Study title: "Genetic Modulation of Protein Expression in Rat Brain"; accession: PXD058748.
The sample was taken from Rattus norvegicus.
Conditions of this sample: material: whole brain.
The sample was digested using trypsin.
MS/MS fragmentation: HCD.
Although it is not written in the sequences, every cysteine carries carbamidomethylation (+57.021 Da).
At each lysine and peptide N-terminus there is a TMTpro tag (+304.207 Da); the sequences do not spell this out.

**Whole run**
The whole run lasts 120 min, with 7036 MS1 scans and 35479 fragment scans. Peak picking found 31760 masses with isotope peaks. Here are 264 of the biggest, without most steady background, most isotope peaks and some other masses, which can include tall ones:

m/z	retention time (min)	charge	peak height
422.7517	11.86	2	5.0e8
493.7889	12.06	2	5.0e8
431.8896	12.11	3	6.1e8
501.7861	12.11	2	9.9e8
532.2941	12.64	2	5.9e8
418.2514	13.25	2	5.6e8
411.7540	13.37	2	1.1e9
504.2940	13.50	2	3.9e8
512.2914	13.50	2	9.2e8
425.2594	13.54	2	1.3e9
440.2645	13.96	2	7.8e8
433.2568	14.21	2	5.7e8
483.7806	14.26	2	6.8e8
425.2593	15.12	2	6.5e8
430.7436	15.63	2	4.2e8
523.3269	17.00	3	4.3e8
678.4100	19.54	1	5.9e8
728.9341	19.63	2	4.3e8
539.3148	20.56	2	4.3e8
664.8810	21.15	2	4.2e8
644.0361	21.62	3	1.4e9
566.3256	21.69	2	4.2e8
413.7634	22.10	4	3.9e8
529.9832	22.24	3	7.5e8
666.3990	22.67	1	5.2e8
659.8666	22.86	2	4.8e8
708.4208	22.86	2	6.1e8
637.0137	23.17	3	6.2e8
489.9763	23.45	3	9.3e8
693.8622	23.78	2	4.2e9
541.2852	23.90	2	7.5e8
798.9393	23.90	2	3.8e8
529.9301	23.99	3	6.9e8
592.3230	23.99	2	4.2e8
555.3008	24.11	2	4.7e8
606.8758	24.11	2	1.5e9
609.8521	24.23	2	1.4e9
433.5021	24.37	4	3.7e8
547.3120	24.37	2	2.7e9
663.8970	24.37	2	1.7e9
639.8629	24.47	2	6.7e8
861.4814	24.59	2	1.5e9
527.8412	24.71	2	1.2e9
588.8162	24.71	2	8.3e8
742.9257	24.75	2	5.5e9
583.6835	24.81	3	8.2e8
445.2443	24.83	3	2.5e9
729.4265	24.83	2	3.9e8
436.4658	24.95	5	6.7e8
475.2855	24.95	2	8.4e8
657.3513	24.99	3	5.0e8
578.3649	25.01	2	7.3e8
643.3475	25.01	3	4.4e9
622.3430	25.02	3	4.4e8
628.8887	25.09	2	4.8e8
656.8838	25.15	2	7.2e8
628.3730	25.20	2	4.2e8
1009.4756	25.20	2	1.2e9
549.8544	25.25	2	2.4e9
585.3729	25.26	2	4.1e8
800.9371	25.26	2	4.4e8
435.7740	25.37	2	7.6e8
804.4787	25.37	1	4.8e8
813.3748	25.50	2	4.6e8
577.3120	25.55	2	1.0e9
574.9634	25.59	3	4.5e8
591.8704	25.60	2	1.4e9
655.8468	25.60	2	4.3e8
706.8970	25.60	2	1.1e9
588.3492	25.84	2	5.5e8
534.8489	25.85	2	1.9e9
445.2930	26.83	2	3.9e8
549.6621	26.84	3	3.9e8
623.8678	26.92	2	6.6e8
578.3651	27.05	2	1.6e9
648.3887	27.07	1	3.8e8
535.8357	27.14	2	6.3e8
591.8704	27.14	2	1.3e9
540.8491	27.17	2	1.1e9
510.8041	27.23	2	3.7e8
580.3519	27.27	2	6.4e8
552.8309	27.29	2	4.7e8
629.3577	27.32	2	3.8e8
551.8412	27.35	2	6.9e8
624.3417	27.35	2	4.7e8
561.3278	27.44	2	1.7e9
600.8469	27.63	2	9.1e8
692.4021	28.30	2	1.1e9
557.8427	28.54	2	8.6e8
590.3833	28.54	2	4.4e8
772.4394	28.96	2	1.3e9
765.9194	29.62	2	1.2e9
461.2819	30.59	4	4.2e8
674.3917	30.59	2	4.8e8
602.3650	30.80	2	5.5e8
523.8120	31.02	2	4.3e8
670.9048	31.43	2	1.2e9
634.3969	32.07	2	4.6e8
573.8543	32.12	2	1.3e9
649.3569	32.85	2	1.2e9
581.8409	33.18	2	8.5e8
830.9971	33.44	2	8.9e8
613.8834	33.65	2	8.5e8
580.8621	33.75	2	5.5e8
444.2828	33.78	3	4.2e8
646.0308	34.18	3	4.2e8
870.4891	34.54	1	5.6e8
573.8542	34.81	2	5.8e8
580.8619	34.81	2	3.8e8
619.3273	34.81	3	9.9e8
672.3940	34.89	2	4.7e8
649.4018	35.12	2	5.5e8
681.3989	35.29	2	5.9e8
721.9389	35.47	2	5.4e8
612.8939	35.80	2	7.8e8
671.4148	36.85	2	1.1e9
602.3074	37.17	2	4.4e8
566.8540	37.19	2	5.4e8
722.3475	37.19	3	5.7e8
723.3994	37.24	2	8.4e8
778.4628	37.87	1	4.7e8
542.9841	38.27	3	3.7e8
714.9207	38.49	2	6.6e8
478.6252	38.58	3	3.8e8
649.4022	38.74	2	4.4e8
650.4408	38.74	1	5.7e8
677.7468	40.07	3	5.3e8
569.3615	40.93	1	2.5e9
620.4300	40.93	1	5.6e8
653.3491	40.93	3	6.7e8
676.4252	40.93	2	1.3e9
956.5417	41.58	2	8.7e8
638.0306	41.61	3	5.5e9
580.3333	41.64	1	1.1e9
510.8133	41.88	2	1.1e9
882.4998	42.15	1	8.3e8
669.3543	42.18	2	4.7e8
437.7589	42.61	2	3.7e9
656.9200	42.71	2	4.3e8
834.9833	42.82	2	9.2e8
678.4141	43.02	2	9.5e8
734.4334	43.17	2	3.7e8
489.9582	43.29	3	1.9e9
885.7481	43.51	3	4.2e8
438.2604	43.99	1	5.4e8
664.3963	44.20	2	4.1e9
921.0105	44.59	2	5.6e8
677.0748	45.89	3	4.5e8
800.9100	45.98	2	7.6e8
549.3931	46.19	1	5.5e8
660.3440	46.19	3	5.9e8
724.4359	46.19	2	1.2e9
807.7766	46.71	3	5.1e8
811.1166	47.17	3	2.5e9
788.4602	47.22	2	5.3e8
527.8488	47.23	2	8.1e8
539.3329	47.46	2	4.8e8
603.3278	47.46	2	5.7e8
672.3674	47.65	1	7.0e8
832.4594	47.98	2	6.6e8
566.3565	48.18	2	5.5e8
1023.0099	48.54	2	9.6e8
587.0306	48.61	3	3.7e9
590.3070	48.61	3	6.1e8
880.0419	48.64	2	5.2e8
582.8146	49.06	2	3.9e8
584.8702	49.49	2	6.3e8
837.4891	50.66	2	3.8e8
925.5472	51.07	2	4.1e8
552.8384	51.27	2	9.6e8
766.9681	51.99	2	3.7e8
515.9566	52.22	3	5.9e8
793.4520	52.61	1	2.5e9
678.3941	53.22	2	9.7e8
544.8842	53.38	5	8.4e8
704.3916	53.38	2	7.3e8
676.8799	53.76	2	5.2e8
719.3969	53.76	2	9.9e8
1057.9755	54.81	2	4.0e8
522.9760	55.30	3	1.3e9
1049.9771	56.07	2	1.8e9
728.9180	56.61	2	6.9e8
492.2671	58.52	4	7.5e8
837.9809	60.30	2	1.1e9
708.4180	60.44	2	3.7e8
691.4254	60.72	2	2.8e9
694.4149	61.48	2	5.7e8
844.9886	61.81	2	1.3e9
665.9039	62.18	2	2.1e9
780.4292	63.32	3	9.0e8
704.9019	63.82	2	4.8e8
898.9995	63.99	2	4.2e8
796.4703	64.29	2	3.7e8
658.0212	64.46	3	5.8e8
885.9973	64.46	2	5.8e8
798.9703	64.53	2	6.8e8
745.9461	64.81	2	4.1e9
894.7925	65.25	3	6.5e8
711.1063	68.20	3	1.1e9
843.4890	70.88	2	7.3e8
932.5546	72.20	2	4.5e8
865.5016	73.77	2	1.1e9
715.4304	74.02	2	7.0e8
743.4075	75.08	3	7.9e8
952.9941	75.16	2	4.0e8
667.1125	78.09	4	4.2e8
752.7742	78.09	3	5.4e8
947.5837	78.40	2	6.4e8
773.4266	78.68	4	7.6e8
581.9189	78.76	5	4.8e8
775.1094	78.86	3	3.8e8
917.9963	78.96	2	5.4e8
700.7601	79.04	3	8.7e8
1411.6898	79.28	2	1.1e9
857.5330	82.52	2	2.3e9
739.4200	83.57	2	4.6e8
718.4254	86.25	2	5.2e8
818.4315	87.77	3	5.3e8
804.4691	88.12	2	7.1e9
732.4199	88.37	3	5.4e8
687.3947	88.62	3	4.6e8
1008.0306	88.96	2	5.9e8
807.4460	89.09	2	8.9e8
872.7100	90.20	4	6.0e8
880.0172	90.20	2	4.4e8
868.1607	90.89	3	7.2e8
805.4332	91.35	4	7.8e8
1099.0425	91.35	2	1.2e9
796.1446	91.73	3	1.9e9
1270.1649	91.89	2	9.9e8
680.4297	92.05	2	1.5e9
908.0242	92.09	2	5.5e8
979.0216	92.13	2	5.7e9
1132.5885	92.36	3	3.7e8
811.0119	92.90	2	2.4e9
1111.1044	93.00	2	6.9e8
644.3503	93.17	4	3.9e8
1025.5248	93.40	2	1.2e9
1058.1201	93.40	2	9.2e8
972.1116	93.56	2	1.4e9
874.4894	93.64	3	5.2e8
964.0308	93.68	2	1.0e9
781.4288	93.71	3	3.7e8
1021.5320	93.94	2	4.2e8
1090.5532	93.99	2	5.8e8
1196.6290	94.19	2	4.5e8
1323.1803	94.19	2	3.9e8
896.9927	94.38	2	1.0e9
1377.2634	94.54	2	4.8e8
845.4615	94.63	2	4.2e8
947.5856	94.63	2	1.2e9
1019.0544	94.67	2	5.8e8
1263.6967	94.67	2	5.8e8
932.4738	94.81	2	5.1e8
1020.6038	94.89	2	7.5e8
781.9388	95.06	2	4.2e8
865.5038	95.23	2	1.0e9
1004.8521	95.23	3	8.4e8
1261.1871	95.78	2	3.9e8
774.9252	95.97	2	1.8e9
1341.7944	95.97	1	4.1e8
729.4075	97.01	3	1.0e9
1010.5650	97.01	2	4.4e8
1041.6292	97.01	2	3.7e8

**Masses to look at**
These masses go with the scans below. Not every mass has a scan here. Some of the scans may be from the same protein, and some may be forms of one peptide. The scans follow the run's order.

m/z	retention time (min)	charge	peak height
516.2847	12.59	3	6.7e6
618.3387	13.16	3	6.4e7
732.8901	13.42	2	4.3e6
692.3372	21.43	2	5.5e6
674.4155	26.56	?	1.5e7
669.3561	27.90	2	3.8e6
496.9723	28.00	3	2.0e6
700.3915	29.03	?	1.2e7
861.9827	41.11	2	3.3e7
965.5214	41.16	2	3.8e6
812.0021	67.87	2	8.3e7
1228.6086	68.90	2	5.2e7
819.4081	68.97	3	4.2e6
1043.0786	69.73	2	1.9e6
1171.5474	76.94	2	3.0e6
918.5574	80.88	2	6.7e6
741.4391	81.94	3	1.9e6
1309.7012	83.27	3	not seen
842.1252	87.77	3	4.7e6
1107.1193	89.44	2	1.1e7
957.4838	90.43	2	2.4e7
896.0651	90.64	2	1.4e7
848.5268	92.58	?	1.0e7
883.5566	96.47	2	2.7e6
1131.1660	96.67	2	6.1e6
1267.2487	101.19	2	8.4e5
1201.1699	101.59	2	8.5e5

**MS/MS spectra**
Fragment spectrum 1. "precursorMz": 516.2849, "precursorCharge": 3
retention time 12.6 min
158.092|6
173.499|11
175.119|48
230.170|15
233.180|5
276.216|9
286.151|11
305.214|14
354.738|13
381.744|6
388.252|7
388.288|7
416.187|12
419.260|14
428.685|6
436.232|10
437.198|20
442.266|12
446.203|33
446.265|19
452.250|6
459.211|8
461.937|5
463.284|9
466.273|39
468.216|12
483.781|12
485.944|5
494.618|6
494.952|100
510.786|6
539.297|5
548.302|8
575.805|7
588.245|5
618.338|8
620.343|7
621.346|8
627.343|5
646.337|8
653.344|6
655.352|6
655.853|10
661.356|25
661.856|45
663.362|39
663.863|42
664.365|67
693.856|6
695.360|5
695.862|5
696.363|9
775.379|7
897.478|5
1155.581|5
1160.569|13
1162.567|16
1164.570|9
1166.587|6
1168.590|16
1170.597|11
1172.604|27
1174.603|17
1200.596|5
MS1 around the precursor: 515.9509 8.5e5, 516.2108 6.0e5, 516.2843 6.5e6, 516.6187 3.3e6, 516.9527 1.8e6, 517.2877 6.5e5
Likeliest peptide: M[+15.9949]EEETKR, high
Fragment matches:
precursor-CH4SO+++: 494.952
y1+: 175.119
y4++: 419.260
whole tag: 305.214
y3++: 354.738
y5++: 483.781
b3-CH4SO+: 646.337
y6++: 548.302
b4-CH4SO+: 775.379
y1-NH3+: 158.092
b1+: 452.250
y6-H2O++: 539.297

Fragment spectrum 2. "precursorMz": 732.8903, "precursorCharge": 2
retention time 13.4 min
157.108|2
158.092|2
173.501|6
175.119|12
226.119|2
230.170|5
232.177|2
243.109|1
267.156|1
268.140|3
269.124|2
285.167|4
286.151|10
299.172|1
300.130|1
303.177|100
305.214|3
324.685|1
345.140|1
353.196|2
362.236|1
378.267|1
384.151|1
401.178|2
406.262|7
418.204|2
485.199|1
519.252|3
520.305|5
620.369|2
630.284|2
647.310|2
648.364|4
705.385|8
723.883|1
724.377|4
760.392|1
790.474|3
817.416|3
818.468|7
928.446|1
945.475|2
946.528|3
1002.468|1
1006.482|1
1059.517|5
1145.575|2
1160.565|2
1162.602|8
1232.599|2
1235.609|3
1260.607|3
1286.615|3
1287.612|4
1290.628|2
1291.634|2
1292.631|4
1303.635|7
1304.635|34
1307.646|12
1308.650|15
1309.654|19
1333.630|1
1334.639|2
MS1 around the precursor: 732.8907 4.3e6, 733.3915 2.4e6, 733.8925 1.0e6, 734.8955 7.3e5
Likeliest peptide: TNQGLQTDQR, very high
Fragment matches:
y2+: 303.177
y1+: 175.119
y2-NH3+: 286.151
b8+: 1162.602
b4+: 705.385
b5+: 818.468
b1+: 406.262
y9+: 1059.517
b2+: 520.305
b3+: 648.364
y2-H2O+: 285.167
precursor-NH3++: 724.377
y7+: 817.416
b6+: 946.528
whole tag: 305.214
y4+: 519.252
a5+: 790.474
y1-NH3+: 158.092
a3+: 620.369
y5+: 647.310
y8+: 945.475
y1-H2O+: 157.108
y5-NH3+: 630.284
y3-NH3+: 401.178
y3+: 418.204
b8-NH3+: 1145.575
int(NQ): 243.109
int(QTD): 345.140
a1+: 378.267
y6+: 760.392
int(NQG): 300.130
y8-NH3+: 928.446
precursor-H2O++: 723.883
int(QGL): 299.172

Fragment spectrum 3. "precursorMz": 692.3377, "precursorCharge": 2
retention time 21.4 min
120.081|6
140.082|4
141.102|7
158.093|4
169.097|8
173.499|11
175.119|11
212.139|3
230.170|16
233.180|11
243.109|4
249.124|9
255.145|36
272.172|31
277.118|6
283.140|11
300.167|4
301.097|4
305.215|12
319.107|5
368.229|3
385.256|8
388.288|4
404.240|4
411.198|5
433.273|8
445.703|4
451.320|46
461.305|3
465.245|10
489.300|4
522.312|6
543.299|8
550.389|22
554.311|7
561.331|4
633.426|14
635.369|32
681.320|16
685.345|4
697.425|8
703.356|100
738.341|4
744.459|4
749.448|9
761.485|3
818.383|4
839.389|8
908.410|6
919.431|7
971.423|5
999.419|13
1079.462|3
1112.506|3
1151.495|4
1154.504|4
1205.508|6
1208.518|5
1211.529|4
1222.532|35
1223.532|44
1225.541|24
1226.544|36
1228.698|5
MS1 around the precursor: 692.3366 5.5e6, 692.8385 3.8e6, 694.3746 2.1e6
Likeliest peptide: CTDGTCIPR, very high
Fragment matches:
y6+: 703.356
y2-NH3+: 255.145
y2+: 272.172
b3+: 681.320
b6+: 999.419
whole tag: 305.215
y1+: 175.119
b1+: 465.245
b5+: 839.389
y3+: 385.256
y8+: 919.431
int(GTC): 319.107
a6+: 971.423
y6-H2O+: 685.345
y7+: 818.383
b4+: 738.341
y1-NH3+: 158.093
int(GTC-H2O): 301.097
y3-NH3+: 368.229
b7+: 1112.506

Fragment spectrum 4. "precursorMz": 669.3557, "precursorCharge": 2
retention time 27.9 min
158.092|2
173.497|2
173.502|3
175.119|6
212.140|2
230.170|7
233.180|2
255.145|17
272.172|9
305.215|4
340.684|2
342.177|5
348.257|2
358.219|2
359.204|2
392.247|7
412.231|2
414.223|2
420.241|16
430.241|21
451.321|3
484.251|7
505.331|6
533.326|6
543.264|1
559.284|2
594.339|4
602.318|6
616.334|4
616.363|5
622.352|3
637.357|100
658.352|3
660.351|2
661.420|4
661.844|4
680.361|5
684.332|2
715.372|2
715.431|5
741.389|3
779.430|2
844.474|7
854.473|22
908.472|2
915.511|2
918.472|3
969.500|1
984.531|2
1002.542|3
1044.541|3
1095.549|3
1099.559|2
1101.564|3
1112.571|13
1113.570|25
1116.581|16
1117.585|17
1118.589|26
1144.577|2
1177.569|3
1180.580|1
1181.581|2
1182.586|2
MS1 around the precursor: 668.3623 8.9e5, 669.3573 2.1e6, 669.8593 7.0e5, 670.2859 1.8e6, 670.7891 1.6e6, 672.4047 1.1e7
Likeliest peptide: DLM[+15.9949]VEASPR, very high
Fragment matches:
precursor-CH4SO++: 637.357
y8-CH4SO+: 854.473
y4+: 430.241
y2-NH3+: 255.145
b1+: 420.241
y2+: 272.172
b5-CH4SO+: 844.474
a1+: 392.247
y1+: 175.119
a2+: 505.331
b2+: 533.326
b3+: 680.361
b4-CH4SO+: 715.431
b3-CH4SO+: 616.363
y3-NH3+: 342.177
whole tag: 305.215
b7-CH4SO+: 1002.542
y7-CH4SO+: 741.389
y6+: 658.352
y8+: 918.472
y3+: 359.204
b6-CH4SO+: 915.511
y1-NH3+: 158.092
y5+: 559.284
precursor-H2O++: 660.351
y4-H2O+: 412.231
b4+: 779.430
b5+: 908.472

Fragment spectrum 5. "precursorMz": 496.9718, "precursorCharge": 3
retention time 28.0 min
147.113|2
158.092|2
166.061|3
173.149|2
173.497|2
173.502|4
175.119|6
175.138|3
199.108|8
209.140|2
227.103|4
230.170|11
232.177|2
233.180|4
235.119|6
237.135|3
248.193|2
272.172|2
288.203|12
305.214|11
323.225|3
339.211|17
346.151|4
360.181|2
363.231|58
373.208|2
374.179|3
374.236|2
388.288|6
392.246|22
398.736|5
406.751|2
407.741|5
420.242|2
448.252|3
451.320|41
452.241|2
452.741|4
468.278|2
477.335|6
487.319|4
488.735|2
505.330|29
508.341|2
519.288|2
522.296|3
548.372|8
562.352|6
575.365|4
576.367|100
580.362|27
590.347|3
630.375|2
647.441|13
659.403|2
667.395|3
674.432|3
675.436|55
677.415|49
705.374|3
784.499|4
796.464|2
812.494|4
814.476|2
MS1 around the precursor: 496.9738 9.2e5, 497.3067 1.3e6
Likeliest peptide: SIAVHPEK, very high
Fragment matches:
b3+: 576.367
b4+: 675.436
y3+: 677.415
y1+: 451.320
b2+: 505.330
y2+: 580.362
b1+: 392.246
y3++: 339.211
a4+: 647.441
whole tag: 305.214
int(PE-CO): 199.108
a3+: 548.372
int(HP): 235.119
a2+: 477.335
y2-H2O+: 562.352
y4-H2O++: 398.736
y4++: 407.741
int(PE): 227.103
b5+: 812.494
a5+: 784.499
b2-H2O+: 487.319
int(VH): 237.135
b5++: 406.751
y4+: 814.476
y3-H2O+: 659.403
y4-H2O+: 796.464
int(VH-CO): 209.140

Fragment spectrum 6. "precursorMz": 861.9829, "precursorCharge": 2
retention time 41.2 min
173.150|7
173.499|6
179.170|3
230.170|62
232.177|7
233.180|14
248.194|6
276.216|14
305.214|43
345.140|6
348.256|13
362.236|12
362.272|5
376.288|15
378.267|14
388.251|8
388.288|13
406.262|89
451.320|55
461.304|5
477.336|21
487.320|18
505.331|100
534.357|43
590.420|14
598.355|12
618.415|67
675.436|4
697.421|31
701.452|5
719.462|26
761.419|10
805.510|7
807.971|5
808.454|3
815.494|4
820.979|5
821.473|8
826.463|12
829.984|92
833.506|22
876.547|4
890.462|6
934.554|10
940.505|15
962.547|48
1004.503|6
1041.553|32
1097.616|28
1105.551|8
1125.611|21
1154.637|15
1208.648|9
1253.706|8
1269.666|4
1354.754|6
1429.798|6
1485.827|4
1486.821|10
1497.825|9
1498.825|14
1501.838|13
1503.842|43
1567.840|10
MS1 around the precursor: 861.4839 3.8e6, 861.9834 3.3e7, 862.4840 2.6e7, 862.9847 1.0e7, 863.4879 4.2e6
Likeliest peptide: TVITNEYM[+15.9949]K, very high
Fragment matches:
b2+: 505.331
precursor-CH4SO++: 829.984
b1+: 406.262
b3+: 618.415
y1+: 451.320
b6+: 962.547
y2-CH4SO+: 534.357
whole tag: 305.214
y6-CH4SO+: 1041.553
y3-CH4SO+: 697.421
a7+: 1097.616
b4+: 719.462
b5+: 833.506
a2+: 477.336
b7+: 1125.611
b2-H2O+: 487.320
y7-CH4SO+: 1154.637
y5-CH4SO+: 940.505
a3+: 590.420
a1+: 378.267
y4-CH4SO+: 826.463
y2+: 598.355
y3+: 761.419
a6+: 934.554
b8-CH4SO+: 1208.648
y8-CH4SO+: 1253.706
y6+: 1105.551
a5+: 805.510
y4+: 890.462
int(TNE): 345.140
y5+: 1004.503
b4-H2O+: 701.452
b5-H2O+: 815.494

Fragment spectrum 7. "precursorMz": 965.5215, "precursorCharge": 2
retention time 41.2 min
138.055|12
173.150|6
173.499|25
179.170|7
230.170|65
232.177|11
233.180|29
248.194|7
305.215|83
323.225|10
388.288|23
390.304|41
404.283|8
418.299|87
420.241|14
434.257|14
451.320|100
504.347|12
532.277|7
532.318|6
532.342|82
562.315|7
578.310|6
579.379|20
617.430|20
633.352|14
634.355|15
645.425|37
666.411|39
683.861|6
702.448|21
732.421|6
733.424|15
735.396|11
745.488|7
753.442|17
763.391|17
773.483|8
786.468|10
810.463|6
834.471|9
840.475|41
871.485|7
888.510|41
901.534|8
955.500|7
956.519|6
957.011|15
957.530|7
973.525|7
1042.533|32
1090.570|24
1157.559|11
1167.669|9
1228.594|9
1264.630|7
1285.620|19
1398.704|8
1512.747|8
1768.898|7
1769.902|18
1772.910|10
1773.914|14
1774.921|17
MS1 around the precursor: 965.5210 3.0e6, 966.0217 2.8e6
Likeliest peptide: LNLGADSDSSSQK, very high
Fragment matches:
y1+: 451.320
b1+: 418.299
whole tag: 305.215
b2+: 532.342
b6+: 888.510
y5+: 840.475
a1+: 390.304
y3+: 666.411
b3+: 645.425
y7+: 1042.533
b8+: 1090.570
b4+: 702.448
y2+: 579.379
a3+: 617.430
y10+: 1285.620
y4+: 753.442
precursor-NH3++: 957.011
a2+: 504.347
y8+: 1157.559
y9+: 1228.594
y11+: 1398.704
b5+: 773.483
y12+: 1512.747
b7-H2O+: 957.530
b6-NH3+: 871.485
y6+: 955.500
a5+: 745.488
b10+: 1264.630
precursor-H2O++: 956.519

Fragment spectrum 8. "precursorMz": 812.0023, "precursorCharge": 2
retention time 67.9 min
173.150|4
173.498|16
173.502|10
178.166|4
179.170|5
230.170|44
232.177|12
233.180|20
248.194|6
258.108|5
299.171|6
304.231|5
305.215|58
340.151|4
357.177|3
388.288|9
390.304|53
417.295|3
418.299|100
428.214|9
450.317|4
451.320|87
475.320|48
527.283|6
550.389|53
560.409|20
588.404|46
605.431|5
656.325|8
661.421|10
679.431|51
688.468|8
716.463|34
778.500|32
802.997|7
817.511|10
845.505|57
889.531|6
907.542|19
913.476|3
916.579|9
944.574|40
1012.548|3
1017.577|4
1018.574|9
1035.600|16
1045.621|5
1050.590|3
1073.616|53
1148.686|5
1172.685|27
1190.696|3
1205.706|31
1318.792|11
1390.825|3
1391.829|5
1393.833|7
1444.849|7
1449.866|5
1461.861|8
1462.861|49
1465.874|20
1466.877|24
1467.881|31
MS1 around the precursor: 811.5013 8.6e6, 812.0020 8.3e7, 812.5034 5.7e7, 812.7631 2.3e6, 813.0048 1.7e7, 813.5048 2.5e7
Likeliest peptide: IGLQEVEVK, very high
Fragment matches:
b1+: 418.299
y1+: 451.320
whole tag: 305.215
b5+: 845.505
b7+: 1073.616
a1+: 390.304
y2+: 550.389
y3+: 679.431
b2+: 475.320
b3+: 588.404
b6+: 944.574
b4+: 716.463
y4+: 778.500
y8+: 1205.706
b8+: 1172.685
a3+: 560.409
y5+: 907.542
y6+: 1035.600
a5+: 817.511
y3-H2O+: 661.421
int(GLQE): 428.214
y6-NH3+: 1018.574
a6+: 916.579
a4+: 688.468
precursor-H2O++: 802.997
y5-H2O+: 889.531
int(GLQ): 299.171
y7+: 1148.686
int(QE): 258.108
a7+: 1045.621
int(QEV): 357.177

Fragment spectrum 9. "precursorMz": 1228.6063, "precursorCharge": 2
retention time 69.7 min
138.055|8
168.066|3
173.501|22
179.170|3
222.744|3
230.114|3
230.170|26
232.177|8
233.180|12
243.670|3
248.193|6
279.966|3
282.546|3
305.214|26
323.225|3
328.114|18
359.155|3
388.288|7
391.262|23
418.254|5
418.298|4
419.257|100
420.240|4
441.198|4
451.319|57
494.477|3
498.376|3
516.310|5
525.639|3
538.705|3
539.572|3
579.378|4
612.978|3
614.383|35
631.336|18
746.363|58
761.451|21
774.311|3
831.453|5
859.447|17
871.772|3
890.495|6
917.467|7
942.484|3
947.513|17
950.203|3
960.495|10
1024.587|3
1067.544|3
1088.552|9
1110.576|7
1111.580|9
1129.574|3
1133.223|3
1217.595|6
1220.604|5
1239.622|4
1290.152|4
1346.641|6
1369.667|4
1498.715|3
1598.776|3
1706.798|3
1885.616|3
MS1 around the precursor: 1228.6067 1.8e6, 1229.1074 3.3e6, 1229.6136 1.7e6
Likeliest peptide: NPDDITQEEYGEFYK, very high
Fragment matches:
b1+: 419.257
b4+: 746.363
y1+: 451.319
y2+: 614.383
whole tag: 305.214
a1+: 391.262
y3+: 761.451
b3+: 631.336
int(PDD): 328.114
y5+: 947.513
b5+: 859.447
b6+: 960.495
b7+: 1088.552
y6+ 13C: 1111.580
y6+: 1110.576
y4+: 890.495
b9+: 1346.641
b8+: 1217.595
b2+: 516.310
a5+: 831.453
y7+: 1239.622
int(PDDI): 441.198
int(TQ): 230.114
b6-H2O+: 942.484
int(TQE): 359.155

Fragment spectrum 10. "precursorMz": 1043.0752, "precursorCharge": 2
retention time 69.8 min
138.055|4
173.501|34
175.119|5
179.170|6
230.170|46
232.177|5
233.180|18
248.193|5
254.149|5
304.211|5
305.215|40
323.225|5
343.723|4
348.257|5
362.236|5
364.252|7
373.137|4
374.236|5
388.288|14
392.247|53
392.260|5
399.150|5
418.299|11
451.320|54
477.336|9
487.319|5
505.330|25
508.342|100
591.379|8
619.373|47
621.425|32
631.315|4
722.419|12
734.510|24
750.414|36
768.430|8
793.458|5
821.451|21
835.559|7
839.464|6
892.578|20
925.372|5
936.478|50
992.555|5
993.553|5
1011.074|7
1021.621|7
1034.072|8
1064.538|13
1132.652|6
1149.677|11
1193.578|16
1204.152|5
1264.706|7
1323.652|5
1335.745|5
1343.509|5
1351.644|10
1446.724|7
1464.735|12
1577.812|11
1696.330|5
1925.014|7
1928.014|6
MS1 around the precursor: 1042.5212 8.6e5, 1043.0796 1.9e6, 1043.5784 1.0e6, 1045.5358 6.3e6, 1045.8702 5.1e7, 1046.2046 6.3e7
Likeliest peptide: SLNMADQEGTLIGK, very high
Fragment matches:
y2+: 508.342
y1+: 451.320
b1+: 392.247
b6+: 936.478
b3+: 619.373
whole tag: 305.215
b4+: 750.414
y3+: 621.425
b2+: 505.330
y4+: 734.510
b5+: 821.451
y6+: 892.578
b8+: 1193.578
b7+: 1064.538
b11+: 1464.735
a4+: 722.419
y8+: 1149.677
b12+: 1577.812
b10+: 1351.644
a2+: 477.336
precursor-H2O++: 1034.072
a3+: 591.379
b11-H2O+: 1446.724
a1+: 364.252
y5+: 835.559
y9+: 1264.706
y7+: 1021.621
y8-NH3+: 1132.652
a5+: 793.458
b2-H2O+: 487.319
y10+: 1335.745
a10+: 1323.652
int(DQE): 373.137

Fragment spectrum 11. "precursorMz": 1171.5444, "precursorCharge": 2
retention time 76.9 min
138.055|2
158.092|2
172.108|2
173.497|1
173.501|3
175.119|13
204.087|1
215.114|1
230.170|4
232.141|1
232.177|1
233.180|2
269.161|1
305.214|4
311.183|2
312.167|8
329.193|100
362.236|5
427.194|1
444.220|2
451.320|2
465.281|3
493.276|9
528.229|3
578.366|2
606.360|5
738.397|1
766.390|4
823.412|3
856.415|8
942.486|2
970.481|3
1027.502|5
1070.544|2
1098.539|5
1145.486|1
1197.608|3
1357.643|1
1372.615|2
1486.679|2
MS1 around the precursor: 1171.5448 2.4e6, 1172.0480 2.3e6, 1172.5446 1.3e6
Likeliest peptide: GMLCGFGAVCEPSVEDPGR, very high
Fragment matches:
y3+: 329.193
y1+: 175.119
b2+: 493.276
y3-NH3+: 312.167
y8+: 856.415
b3+: 606.360
b1+: 362.236
b8+: 1098.539
b7+: 1027.502
whole tag: 305.214
b4+: 766.390
a2+: 465.281
b5+: 823.412
b6+: 970.481
b9+: 1197.608
int(PSVED): 528.229
a3+: 578.366
y3-H2O+: 311.183
y1-NH3+: 158.092
y4+: 444.220
b11+: 1486.679
a8+: 1070.544
a6+: 942.486
y13+: 1372.615
y2-NH3+: 215.114
y4-NH3+: 427.194
b10+: 1357.643
a4+: 738.397
y10+: 1145.486
y2+: 232.141

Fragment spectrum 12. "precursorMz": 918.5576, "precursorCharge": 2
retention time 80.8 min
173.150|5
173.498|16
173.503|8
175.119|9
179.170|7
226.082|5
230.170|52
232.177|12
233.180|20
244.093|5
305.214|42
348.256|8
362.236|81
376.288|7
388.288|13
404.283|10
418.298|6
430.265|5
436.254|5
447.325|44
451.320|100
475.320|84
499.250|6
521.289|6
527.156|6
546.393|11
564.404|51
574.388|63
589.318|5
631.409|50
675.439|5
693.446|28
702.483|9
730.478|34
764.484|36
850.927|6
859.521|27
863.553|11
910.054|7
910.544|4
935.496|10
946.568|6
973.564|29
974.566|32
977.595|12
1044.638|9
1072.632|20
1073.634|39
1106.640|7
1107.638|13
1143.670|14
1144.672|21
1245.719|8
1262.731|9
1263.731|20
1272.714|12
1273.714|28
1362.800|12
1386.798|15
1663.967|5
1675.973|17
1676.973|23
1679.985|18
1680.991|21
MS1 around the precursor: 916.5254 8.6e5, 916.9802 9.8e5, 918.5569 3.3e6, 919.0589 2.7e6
Likeliest peptide: GIVGVENVAELK, very high
Fragment matches:
y1+: 451.320
b2+: 475.320
b1+: 362.236
b3+: 574.388
y2+: 564.404
b4+: 631.409
a2+: 447.325
whole tag: 305.214
y4+: 764.484
b5+: 730.478
b7+ 13C: 974.566
b7+: 973.564
y3+: 693.446
b6+: 859.521
b8+: 1072.632
b9+: 1143.670
y6+: 977.595
b10+: 1272.714
a3+: 546.393
y5+: 863.553
y9+: 1262.731
a8+: 1044.638
a5+: 702.483
y7+: 1106.640
y3-H2O+: 675.439
int(EN): 244.093
int(EN-H2O): 226.082

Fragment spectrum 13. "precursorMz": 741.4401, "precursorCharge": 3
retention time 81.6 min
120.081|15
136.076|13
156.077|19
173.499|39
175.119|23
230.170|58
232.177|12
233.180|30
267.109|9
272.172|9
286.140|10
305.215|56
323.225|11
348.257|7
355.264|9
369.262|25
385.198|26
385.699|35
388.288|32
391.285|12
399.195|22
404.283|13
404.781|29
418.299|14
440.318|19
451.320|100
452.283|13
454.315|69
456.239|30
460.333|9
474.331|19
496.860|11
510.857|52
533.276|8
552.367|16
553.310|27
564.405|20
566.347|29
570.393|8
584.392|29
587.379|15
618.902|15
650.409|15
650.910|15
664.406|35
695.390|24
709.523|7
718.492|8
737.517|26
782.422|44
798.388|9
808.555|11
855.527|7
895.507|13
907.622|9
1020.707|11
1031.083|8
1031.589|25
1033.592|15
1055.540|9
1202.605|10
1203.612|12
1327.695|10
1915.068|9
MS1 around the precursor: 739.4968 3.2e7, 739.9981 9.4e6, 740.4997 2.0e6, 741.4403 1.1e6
Likeliest peptide: KAVLFCLSEDK, very high
Fragment matches:
y1+: 451.320
b3++: 454.315
whole tag: 305.215
b4++: 510.857
y4+: 782.422
b6++: 664.406
y2+: 566.347
b2++: 404.781
b5++: 584.392
b1+: 737.517
b1++: 369.262
y3+: 695.390
imm F: 120.081
y5+: 895.507
y7+ 13C: 1203.612
b4+: 1020.707
b2+: 808.555
y7+: 1202.605
y6+: 1055.540
b3+: 907.622
a1+: 709.523

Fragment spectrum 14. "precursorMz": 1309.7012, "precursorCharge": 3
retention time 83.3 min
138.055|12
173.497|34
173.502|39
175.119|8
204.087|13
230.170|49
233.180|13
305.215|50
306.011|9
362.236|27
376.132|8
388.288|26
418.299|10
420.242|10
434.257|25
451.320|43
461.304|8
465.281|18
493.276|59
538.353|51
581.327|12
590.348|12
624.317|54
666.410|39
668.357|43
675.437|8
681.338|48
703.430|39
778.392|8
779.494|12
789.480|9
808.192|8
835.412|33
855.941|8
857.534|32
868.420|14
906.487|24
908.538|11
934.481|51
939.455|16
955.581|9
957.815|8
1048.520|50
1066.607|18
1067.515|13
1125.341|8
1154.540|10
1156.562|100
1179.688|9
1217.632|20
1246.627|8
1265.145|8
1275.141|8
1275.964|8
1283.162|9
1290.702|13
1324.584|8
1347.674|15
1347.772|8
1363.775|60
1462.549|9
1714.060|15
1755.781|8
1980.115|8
Likeliest peptide: GMMGPGVNPTTPESDENLKPSLSAEIQSK, high
Fragment matches:
y10+: 1363.775
b2+: 493.276
b3+: 624.317
b7+: 934.481
y2+: 538.353
b8+: 1048.520
whole tag: 305.215
b4+: 681.338
y1+: 451.320
y3+: 666.410
b6+: 835.412
b1+: 362.236
a7+: 906.487
y7+: 1066.607
a2+: 465.281
b11+: 1347.674
y18++: 1290.702
y4+: 779.494
y8++: 590.348
y5+: 908.538
y8+: 1179.688
int(ENLK): 789.480
b5+: 778.392
b10+: 1246.627

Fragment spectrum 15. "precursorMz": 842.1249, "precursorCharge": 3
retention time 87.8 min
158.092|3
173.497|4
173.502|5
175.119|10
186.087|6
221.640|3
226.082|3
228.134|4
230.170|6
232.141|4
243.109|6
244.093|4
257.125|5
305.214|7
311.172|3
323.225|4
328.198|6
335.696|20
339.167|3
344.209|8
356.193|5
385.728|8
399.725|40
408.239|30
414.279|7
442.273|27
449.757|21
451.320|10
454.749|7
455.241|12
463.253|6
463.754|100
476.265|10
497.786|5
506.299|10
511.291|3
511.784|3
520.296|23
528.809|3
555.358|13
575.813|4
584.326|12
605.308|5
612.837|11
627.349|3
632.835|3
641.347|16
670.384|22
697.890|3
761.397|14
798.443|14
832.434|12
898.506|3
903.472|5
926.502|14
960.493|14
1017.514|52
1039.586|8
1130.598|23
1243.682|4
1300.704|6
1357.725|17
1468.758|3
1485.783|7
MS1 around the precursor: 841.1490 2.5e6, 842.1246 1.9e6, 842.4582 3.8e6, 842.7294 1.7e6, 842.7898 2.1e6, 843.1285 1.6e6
Likeliest peptide: HIDQQIQGGLLGGAAGVEMLGR, very high
Fragment matches:
b5++: 463.754
y11+: 1017.514
b4++: 399.725
b1+: 442.273
b6++: 520.296
y12+: 1130.598
b3+: 670.384
b3++: 335.696
y15+: 1357.725
b9++: 641.347
y10+: 960.493
y7+: 761.397
b4+: 798.443
b5+: 926.502
b2+: 555.358
b7++: 584.326
y8+: 832.434
b5-NH3++: 455.241
b8++: 612.837
y1+: 175.119
y4+: 476.265
b6+: 1039.586
whole tag: 305.214
y16+: 1485.783
a1+: 414.279
b5-H2O++: 454.749
y14+: 1300.704
y3-NH3+: 328.198
int(QGG): 243.109
int(QG): 186.087
y9+: 903.472
y5+: 605.308
int(IQGG): 356.193
int(QQ): 257.125
y13+: 1243.682
int(GGL): 228.134
int(DQ): 244.093
y2+: 232.141
b7-NH3++: 575.813
b6-NH3++: 511.784
y16-NH3+: 1468.758
b9-NH3++: 632.835
y1-NH3+: 158.092
b10++: 697.890
a5+: 898.506
b6-H2O++: 511.291
b1++: 221.640

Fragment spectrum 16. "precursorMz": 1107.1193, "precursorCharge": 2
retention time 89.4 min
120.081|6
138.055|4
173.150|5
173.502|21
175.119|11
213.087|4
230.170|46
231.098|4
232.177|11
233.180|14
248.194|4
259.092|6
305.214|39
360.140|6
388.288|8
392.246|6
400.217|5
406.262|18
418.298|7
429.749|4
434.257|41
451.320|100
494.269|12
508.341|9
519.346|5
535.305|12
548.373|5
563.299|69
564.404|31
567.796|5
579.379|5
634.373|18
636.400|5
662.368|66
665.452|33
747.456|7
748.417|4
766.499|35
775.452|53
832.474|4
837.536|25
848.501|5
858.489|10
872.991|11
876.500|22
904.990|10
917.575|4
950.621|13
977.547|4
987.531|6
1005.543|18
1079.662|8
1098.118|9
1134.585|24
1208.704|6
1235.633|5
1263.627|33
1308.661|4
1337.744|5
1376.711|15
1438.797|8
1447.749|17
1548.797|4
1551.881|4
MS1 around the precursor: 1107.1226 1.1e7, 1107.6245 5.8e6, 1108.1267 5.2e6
Likeliest peptide: EEVLTEEELATTLK, very high
Fragment matches:
y1+: 451.320
b2+: 563.299
b3+: 662.368
b4+: 775.452
b1+: 434.257
whole tag: 305.214
y4+: 766.499
b8+: 1263.627
y3+: 665.452
y2+: 564.404
y5+: 837.536
b7+: 1134.585
b5+: 876.500
a3+: 634.373
b6+: 1005.543
a1+: 406.262
b10+: 1447.749
b9+: 1376.711
y6+: 950.621
a2+: 535.305
b5-H2O+: 858.489
precursor-H2O++: 1098.118
y10+: 1438.797
y7+: 1079.662
a4+: 747.456
b6-H2O+: 987.531
y8+: 1208.704
int(EE): 259.092
int(TEE): 360.140
a8+: 1235.633
a5+: 848.501
y9+: 1337.744
b11+: 1548.797
y11+: 1551.881
a6+: 977.547
int(TE-H2O): 213.087
int(TE): 231.098

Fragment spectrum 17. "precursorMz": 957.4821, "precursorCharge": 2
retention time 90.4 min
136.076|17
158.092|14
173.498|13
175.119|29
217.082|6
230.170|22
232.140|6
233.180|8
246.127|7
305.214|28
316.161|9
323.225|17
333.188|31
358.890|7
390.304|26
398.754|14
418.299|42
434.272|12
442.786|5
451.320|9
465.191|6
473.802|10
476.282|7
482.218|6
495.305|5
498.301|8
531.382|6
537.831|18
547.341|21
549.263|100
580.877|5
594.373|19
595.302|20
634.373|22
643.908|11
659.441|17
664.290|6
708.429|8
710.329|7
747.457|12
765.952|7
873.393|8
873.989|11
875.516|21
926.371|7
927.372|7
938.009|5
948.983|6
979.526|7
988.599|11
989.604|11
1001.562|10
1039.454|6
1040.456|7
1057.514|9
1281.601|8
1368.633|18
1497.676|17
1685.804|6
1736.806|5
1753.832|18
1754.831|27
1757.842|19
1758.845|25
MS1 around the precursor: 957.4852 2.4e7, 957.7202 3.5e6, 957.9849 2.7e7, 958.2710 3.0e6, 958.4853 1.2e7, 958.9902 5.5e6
Likeliest peptide: IESIQLMMDSETGR, very high
Fragment matches:
y5+: 549.263
b1+: 418.299
y3+: 333.188
y1+: 175.119
whole tag: 305.214
a1+: 390.304
b3+: 634.373
b2+: 547.341
b5+: 875.516
y1-NH3+: 158.092
b4+: 747.457
b6+ 13C: 989.604
b6+: 988.599
y3-NH3+: 316.161
y8+ 13C: 927.372
y9+ 13C: 1040.456
y8+: 926.371
int(ES): 217.082
y2+: 232.140
y6+: 664.290
y9+: 1039.454

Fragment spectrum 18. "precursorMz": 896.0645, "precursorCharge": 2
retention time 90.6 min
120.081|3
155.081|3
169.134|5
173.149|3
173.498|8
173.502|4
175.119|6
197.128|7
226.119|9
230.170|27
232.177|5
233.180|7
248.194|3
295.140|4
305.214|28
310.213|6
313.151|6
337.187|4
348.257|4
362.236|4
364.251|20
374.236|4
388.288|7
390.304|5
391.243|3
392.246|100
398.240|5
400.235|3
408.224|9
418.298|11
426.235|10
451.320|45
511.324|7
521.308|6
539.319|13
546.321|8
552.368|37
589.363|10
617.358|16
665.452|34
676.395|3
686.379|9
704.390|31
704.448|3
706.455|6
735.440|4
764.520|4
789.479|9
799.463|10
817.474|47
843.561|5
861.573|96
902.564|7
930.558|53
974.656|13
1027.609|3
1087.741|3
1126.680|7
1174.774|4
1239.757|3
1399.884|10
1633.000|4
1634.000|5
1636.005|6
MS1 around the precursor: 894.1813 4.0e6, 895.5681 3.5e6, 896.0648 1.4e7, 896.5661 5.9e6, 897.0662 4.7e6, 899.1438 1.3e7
Likeliest peptide: SPGASLLPVLTK, very high
Fragment matches:
b1+: 392.246
y5+: 861.573
b7+: 930.558
b6+: 817.474
y1+: 451.320
y2+: 552.368
y3+: 665.452
b5+: 704.390
whole tag: 305.214
a1+: 364.251
b4+: 617.358
y6+: 974.656
int(PGASLL): 539.319
int(PGASL): 426.235
y11+: 1399.884
a4+: 589.363
b6-H2O+: 799.463
a6+: 789.479
b5-H2O+: 686.379
int(PGA): 226.119
b3+: 546.321
a7+: 902.564
b9+: 1126.680
int(PV): 197.128
int(PGAS): 313.151
int(LPV): 310.213
int(PV-CO): 169.134
y5-H2O+: 843.561
y4+: 764.520
y8+: 1174.774
a5+: 676.395
y7+: 1087.741
b8+: 1027.609
b10+: 1239.757
int(PG): 155.081

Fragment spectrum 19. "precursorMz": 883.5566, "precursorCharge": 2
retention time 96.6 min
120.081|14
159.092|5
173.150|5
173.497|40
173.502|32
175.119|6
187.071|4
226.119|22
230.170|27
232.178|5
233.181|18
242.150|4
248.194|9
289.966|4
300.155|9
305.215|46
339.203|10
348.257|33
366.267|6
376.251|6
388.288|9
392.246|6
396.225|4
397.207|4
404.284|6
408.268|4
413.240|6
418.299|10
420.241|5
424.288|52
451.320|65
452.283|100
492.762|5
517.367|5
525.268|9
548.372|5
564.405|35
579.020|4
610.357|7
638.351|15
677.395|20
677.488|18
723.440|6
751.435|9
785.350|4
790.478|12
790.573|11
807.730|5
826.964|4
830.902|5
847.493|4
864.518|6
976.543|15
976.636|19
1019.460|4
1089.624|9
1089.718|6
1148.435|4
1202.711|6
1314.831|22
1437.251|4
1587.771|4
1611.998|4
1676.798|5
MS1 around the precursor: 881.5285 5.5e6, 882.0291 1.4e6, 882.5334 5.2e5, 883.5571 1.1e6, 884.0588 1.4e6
Likeliest peptide: FPQIGELILK, very high
Fragment matches:
b1+: 452.283
y1+: 451.320
a1+: 424.288
whole tag: 305.215
y2+: 564.405
int(PQ): 226.119
y9+: 1314.831
b3+: 677.395
y6+: 976.636
y3+: 677.488
b6+: 976.543
int(PQIGEL): 638.351
imm F: 120.081
b4+: 790.478
y4+: 790.573
int(PQI): 339.203
b7+: 1089.624
int(PQIGE): 525.268
int(IGE): 300.155
y7+: 1089.718
int(IGEL): 413.240
b8+: 1202.711
b5+: 847.493
int(GE): 187.071
int(QI): 242.150
int(PQIG): 396.225

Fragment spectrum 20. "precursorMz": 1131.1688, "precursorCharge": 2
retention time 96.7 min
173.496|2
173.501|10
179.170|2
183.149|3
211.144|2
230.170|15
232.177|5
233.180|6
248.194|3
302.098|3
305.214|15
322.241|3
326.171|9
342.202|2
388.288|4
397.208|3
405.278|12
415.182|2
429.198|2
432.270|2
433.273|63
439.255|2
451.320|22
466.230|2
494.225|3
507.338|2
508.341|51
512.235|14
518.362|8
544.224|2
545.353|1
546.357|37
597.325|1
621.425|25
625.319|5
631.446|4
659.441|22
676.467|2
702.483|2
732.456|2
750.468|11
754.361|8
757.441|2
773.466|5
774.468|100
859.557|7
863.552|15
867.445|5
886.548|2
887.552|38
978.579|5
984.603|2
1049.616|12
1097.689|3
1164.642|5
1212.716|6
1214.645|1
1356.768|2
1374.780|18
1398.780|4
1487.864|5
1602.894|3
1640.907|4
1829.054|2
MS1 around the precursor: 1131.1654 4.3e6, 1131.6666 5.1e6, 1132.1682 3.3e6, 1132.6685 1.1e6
Likeliest peptide: QLLDLPLDADLEIGK, very high
Fragment matches:
b4+: 774.468
b1+: 433.273
y2+: 508.341
b5+: 887.552
b2+: 546.357
y3+: 621.425
b3+: 659.441
y1+: 451.320
y10+: 1374.780
whole tag: 305.214
y5+: 863.552
int(PLDAD): 512.235
y7+: 1049.616
a1+: 405.278
y4+: 750.468
int(DLP): 326.171
a2+: 518.362
a5+: 859.557
b8+: 1212.716
int(PLDADL): 625.319
y6+: 978.579
y8+: 1164.642
y11+: 1487.864
b10+: 1398.780
a3+: 631.446
b12+: 1640.907
int(PLDA): 397.208
b7+: 1097.689
int(LP-CO): 183.149
int(DAD): 302.098
y12+: 1602.894
y4-H2O+: 732.456
b6+: 984.603
int(LLD): 342.202
int(LP): 211.144
b4-NH3+: 757.441
int(ADLE): 429.198
y14+: 1829.054
int(LDLP): 439.255
int(LDAD): 415.182
y10-H2O+: 1356.768

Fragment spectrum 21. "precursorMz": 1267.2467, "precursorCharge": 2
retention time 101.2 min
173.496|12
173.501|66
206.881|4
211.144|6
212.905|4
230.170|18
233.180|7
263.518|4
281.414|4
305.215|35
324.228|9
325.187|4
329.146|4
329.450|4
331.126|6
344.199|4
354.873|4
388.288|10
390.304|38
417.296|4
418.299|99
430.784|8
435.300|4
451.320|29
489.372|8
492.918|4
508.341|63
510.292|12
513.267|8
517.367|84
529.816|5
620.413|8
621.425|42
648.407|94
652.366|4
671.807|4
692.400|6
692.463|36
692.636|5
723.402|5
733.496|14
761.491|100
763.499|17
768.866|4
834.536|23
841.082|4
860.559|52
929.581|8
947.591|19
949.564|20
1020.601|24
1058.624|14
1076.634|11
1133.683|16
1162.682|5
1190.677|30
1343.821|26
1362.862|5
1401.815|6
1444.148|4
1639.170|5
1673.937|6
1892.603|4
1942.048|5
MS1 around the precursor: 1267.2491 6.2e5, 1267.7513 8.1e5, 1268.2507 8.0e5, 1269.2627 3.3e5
Likeliest peptide: IVMLVSENPLLADAAALGK, very high
Fragment matches:
b4+: 761.491
b1+: 418.299
b3+: 648.407
b2+: 517.367
y2+: 508.341
b5+: 860.559
y3+: 621.425
a1+: 390.304
y4+: 692.463
whole tag: 305.215
b8+: 1190.677
y1+: 451.320
y11+: 1343.821
y8+: 1020.601
y6+: 834.536
y7+: 949.564
b6+: 947.591
y5+: 763.499
y9+: 1133.683
a4+: 733.496
int(PLLAD): 510.292
b7+: 1076.634
int(PLL): 324.228
a2+: 489.372
b6-H2O+: 929.581
a3+: 620.413
int(SEN): 331.126
int(PL): 211.144
y14+: 1673.937
a8+: 1162.682
int(NPL): 325.187
int(ADAA): 329.146
int(VML): 344.199

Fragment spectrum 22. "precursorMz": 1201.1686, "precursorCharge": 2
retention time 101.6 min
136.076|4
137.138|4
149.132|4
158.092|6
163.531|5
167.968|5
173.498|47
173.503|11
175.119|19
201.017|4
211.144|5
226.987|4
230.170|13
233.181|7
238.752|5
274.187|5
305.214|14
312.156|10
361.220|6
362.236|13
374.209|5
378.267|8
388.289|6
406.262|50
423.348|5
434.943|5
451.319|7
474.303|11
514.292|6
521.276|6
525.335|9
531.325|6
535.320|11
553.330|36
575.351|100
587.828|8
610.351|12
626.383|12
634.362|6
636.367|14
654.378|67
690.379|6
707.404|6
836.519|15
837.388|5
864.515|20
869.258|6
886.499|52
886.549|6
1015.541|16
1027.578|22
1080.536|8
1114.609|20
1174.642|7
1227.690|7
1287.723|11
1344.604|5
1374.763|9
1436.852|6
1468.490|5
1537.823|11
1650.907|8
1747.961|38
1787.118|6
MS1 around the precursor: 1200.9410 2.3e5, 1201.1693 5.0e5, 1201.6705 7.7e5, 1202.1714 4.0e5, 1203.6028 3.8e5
Likeliest peptide: TFTPLYFLVEPVDTLSVR, very high
Fragment matches:
y5+: 575.351
b3+: 654.378
y8+: 886.499
b1+: 406.262
y15+: 1747.961
b2+: 553.330
b6+: 1027.578
b5+: 864.515
y10+: 1114.609
y1+: 175.119
y9+: 1015.541
a5+: 836.519
b3-H2O+: 636.367
whole tag: 305.214
a3+: 626.383
b2-H2O+: 535.320
y13+: 1537.823
b8+: 1287.723
y4+: 474.303
int(PVD): 312.156
y12+: 1374.763
a2+: 525.335
a1+: 378.267
y14+: 1650.907
b7+: 1174.642
y11+: 1227.690
int(PLYFL): 634.362
y3+: 361.220
y6+: 690.379
int(PLYF): 521.276
y1-NH3+: 158.092
y2+: 274.187
int(PL): 211.144
int(PLY): 374.209
imm Y: 136.076

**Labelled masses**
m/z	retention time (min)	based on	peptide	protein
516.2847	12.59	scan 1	M[+15.9949]EEETKR	Pitpna
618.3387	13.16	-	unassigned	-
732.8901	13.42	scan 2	TNQGLQTDQR	C3
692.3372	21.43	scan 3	CTDGTCIPR	Lrp1b
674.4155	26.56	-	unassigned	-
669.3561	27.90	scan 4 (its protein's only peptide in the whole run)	DLM[+15.9949]VEASPR	Ppp2r2d (or a close relative) (rests on one peptide)
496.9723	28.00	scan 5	SIAVHPEK	Lrp1b
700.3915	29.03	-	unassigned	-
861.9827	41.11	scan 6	TVITNEYM[+15.9949]K	Pitpna
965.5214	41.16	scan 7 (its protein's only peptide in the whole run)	LNLGADSDSSSQK	Pkn1 (rests on one peptide)
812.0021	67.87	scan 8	IGLQEVEVK	C3
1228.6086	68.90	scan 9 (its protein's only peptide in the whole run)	NPDDITQEEYGEFYK	Hsp90ab1 (rests on one peptide)
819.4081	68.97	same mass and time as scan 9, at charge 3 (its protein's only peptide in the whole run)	NPDDITQEEYGEFYK	Hsp90ab1 (rests on one peptide)
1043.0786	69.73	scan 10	SLNMADQEGTLIGK	Sugp2
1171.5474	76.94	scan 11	GMLCGFGAVCEPSVEDPGR	Agrn
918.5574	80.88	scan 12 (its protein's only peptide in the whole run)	GIVGVENVAELK	Pygl (rests on one peptide)
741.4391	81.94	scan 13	KAVLFCLSEDK	Cfl1
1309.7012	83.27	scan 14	GMMGPGVNPTTPESDENLKPSLSAEIQSK	Arhgef33
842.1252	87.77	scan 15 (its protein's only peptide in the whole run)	HIDQQIQGGLLGGAAGVEMLGR	Cul9 (rests on one peptide)
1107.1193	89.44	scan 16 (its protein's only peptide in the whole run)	EEVLTEEELATTLK	Setd6 (rests on one peptide)
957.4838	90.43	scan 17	IESIQLMMDSETGR	Rbm39
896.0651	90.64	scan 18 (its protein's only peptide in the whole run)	SPGASLLPVLTK	Tkfc (rests on one peptide)
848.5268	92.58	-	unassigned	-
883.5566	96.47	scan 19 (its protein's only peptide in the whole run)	FPQIGELILK	Pre-mRNA-splicing factor CWC22 homolog (A0ABK0LKE9) (rests on one peptide)
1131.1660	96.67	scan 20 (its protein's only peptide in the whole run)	QLLDLPLDADLEIGK	Zw10 (rests on one peptide)
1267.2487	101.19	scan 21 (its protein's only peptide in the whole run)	IVMLVSENPLLADAAALGK	Ankmy2 (rests on one peptide)
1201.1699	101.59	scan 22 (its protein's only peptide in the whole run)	TFTPLYFLVEPVDTLSVR	Neo1 (rests on one peptide)

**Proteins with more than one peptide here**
- Scans 1 and 6: 2 peptides of Phosphatidylinositol transfer protein alpha isoform (Pitpna, P16446). These scans cover residues 97-105 and 247-253 of its 271 residues.
- Scans 2 and 8: 2 peptides of Complement C3 (C3, P01026). These scans cover residues 647-656 and 905-913 of its 1663 residues.
- Scans 3 and 5: 2 peptides of LDL receptor related protein 1B (Lrp1b, F1M443). These scans cover residues 1677-1684 and 2275-2283 of its 4243 residues.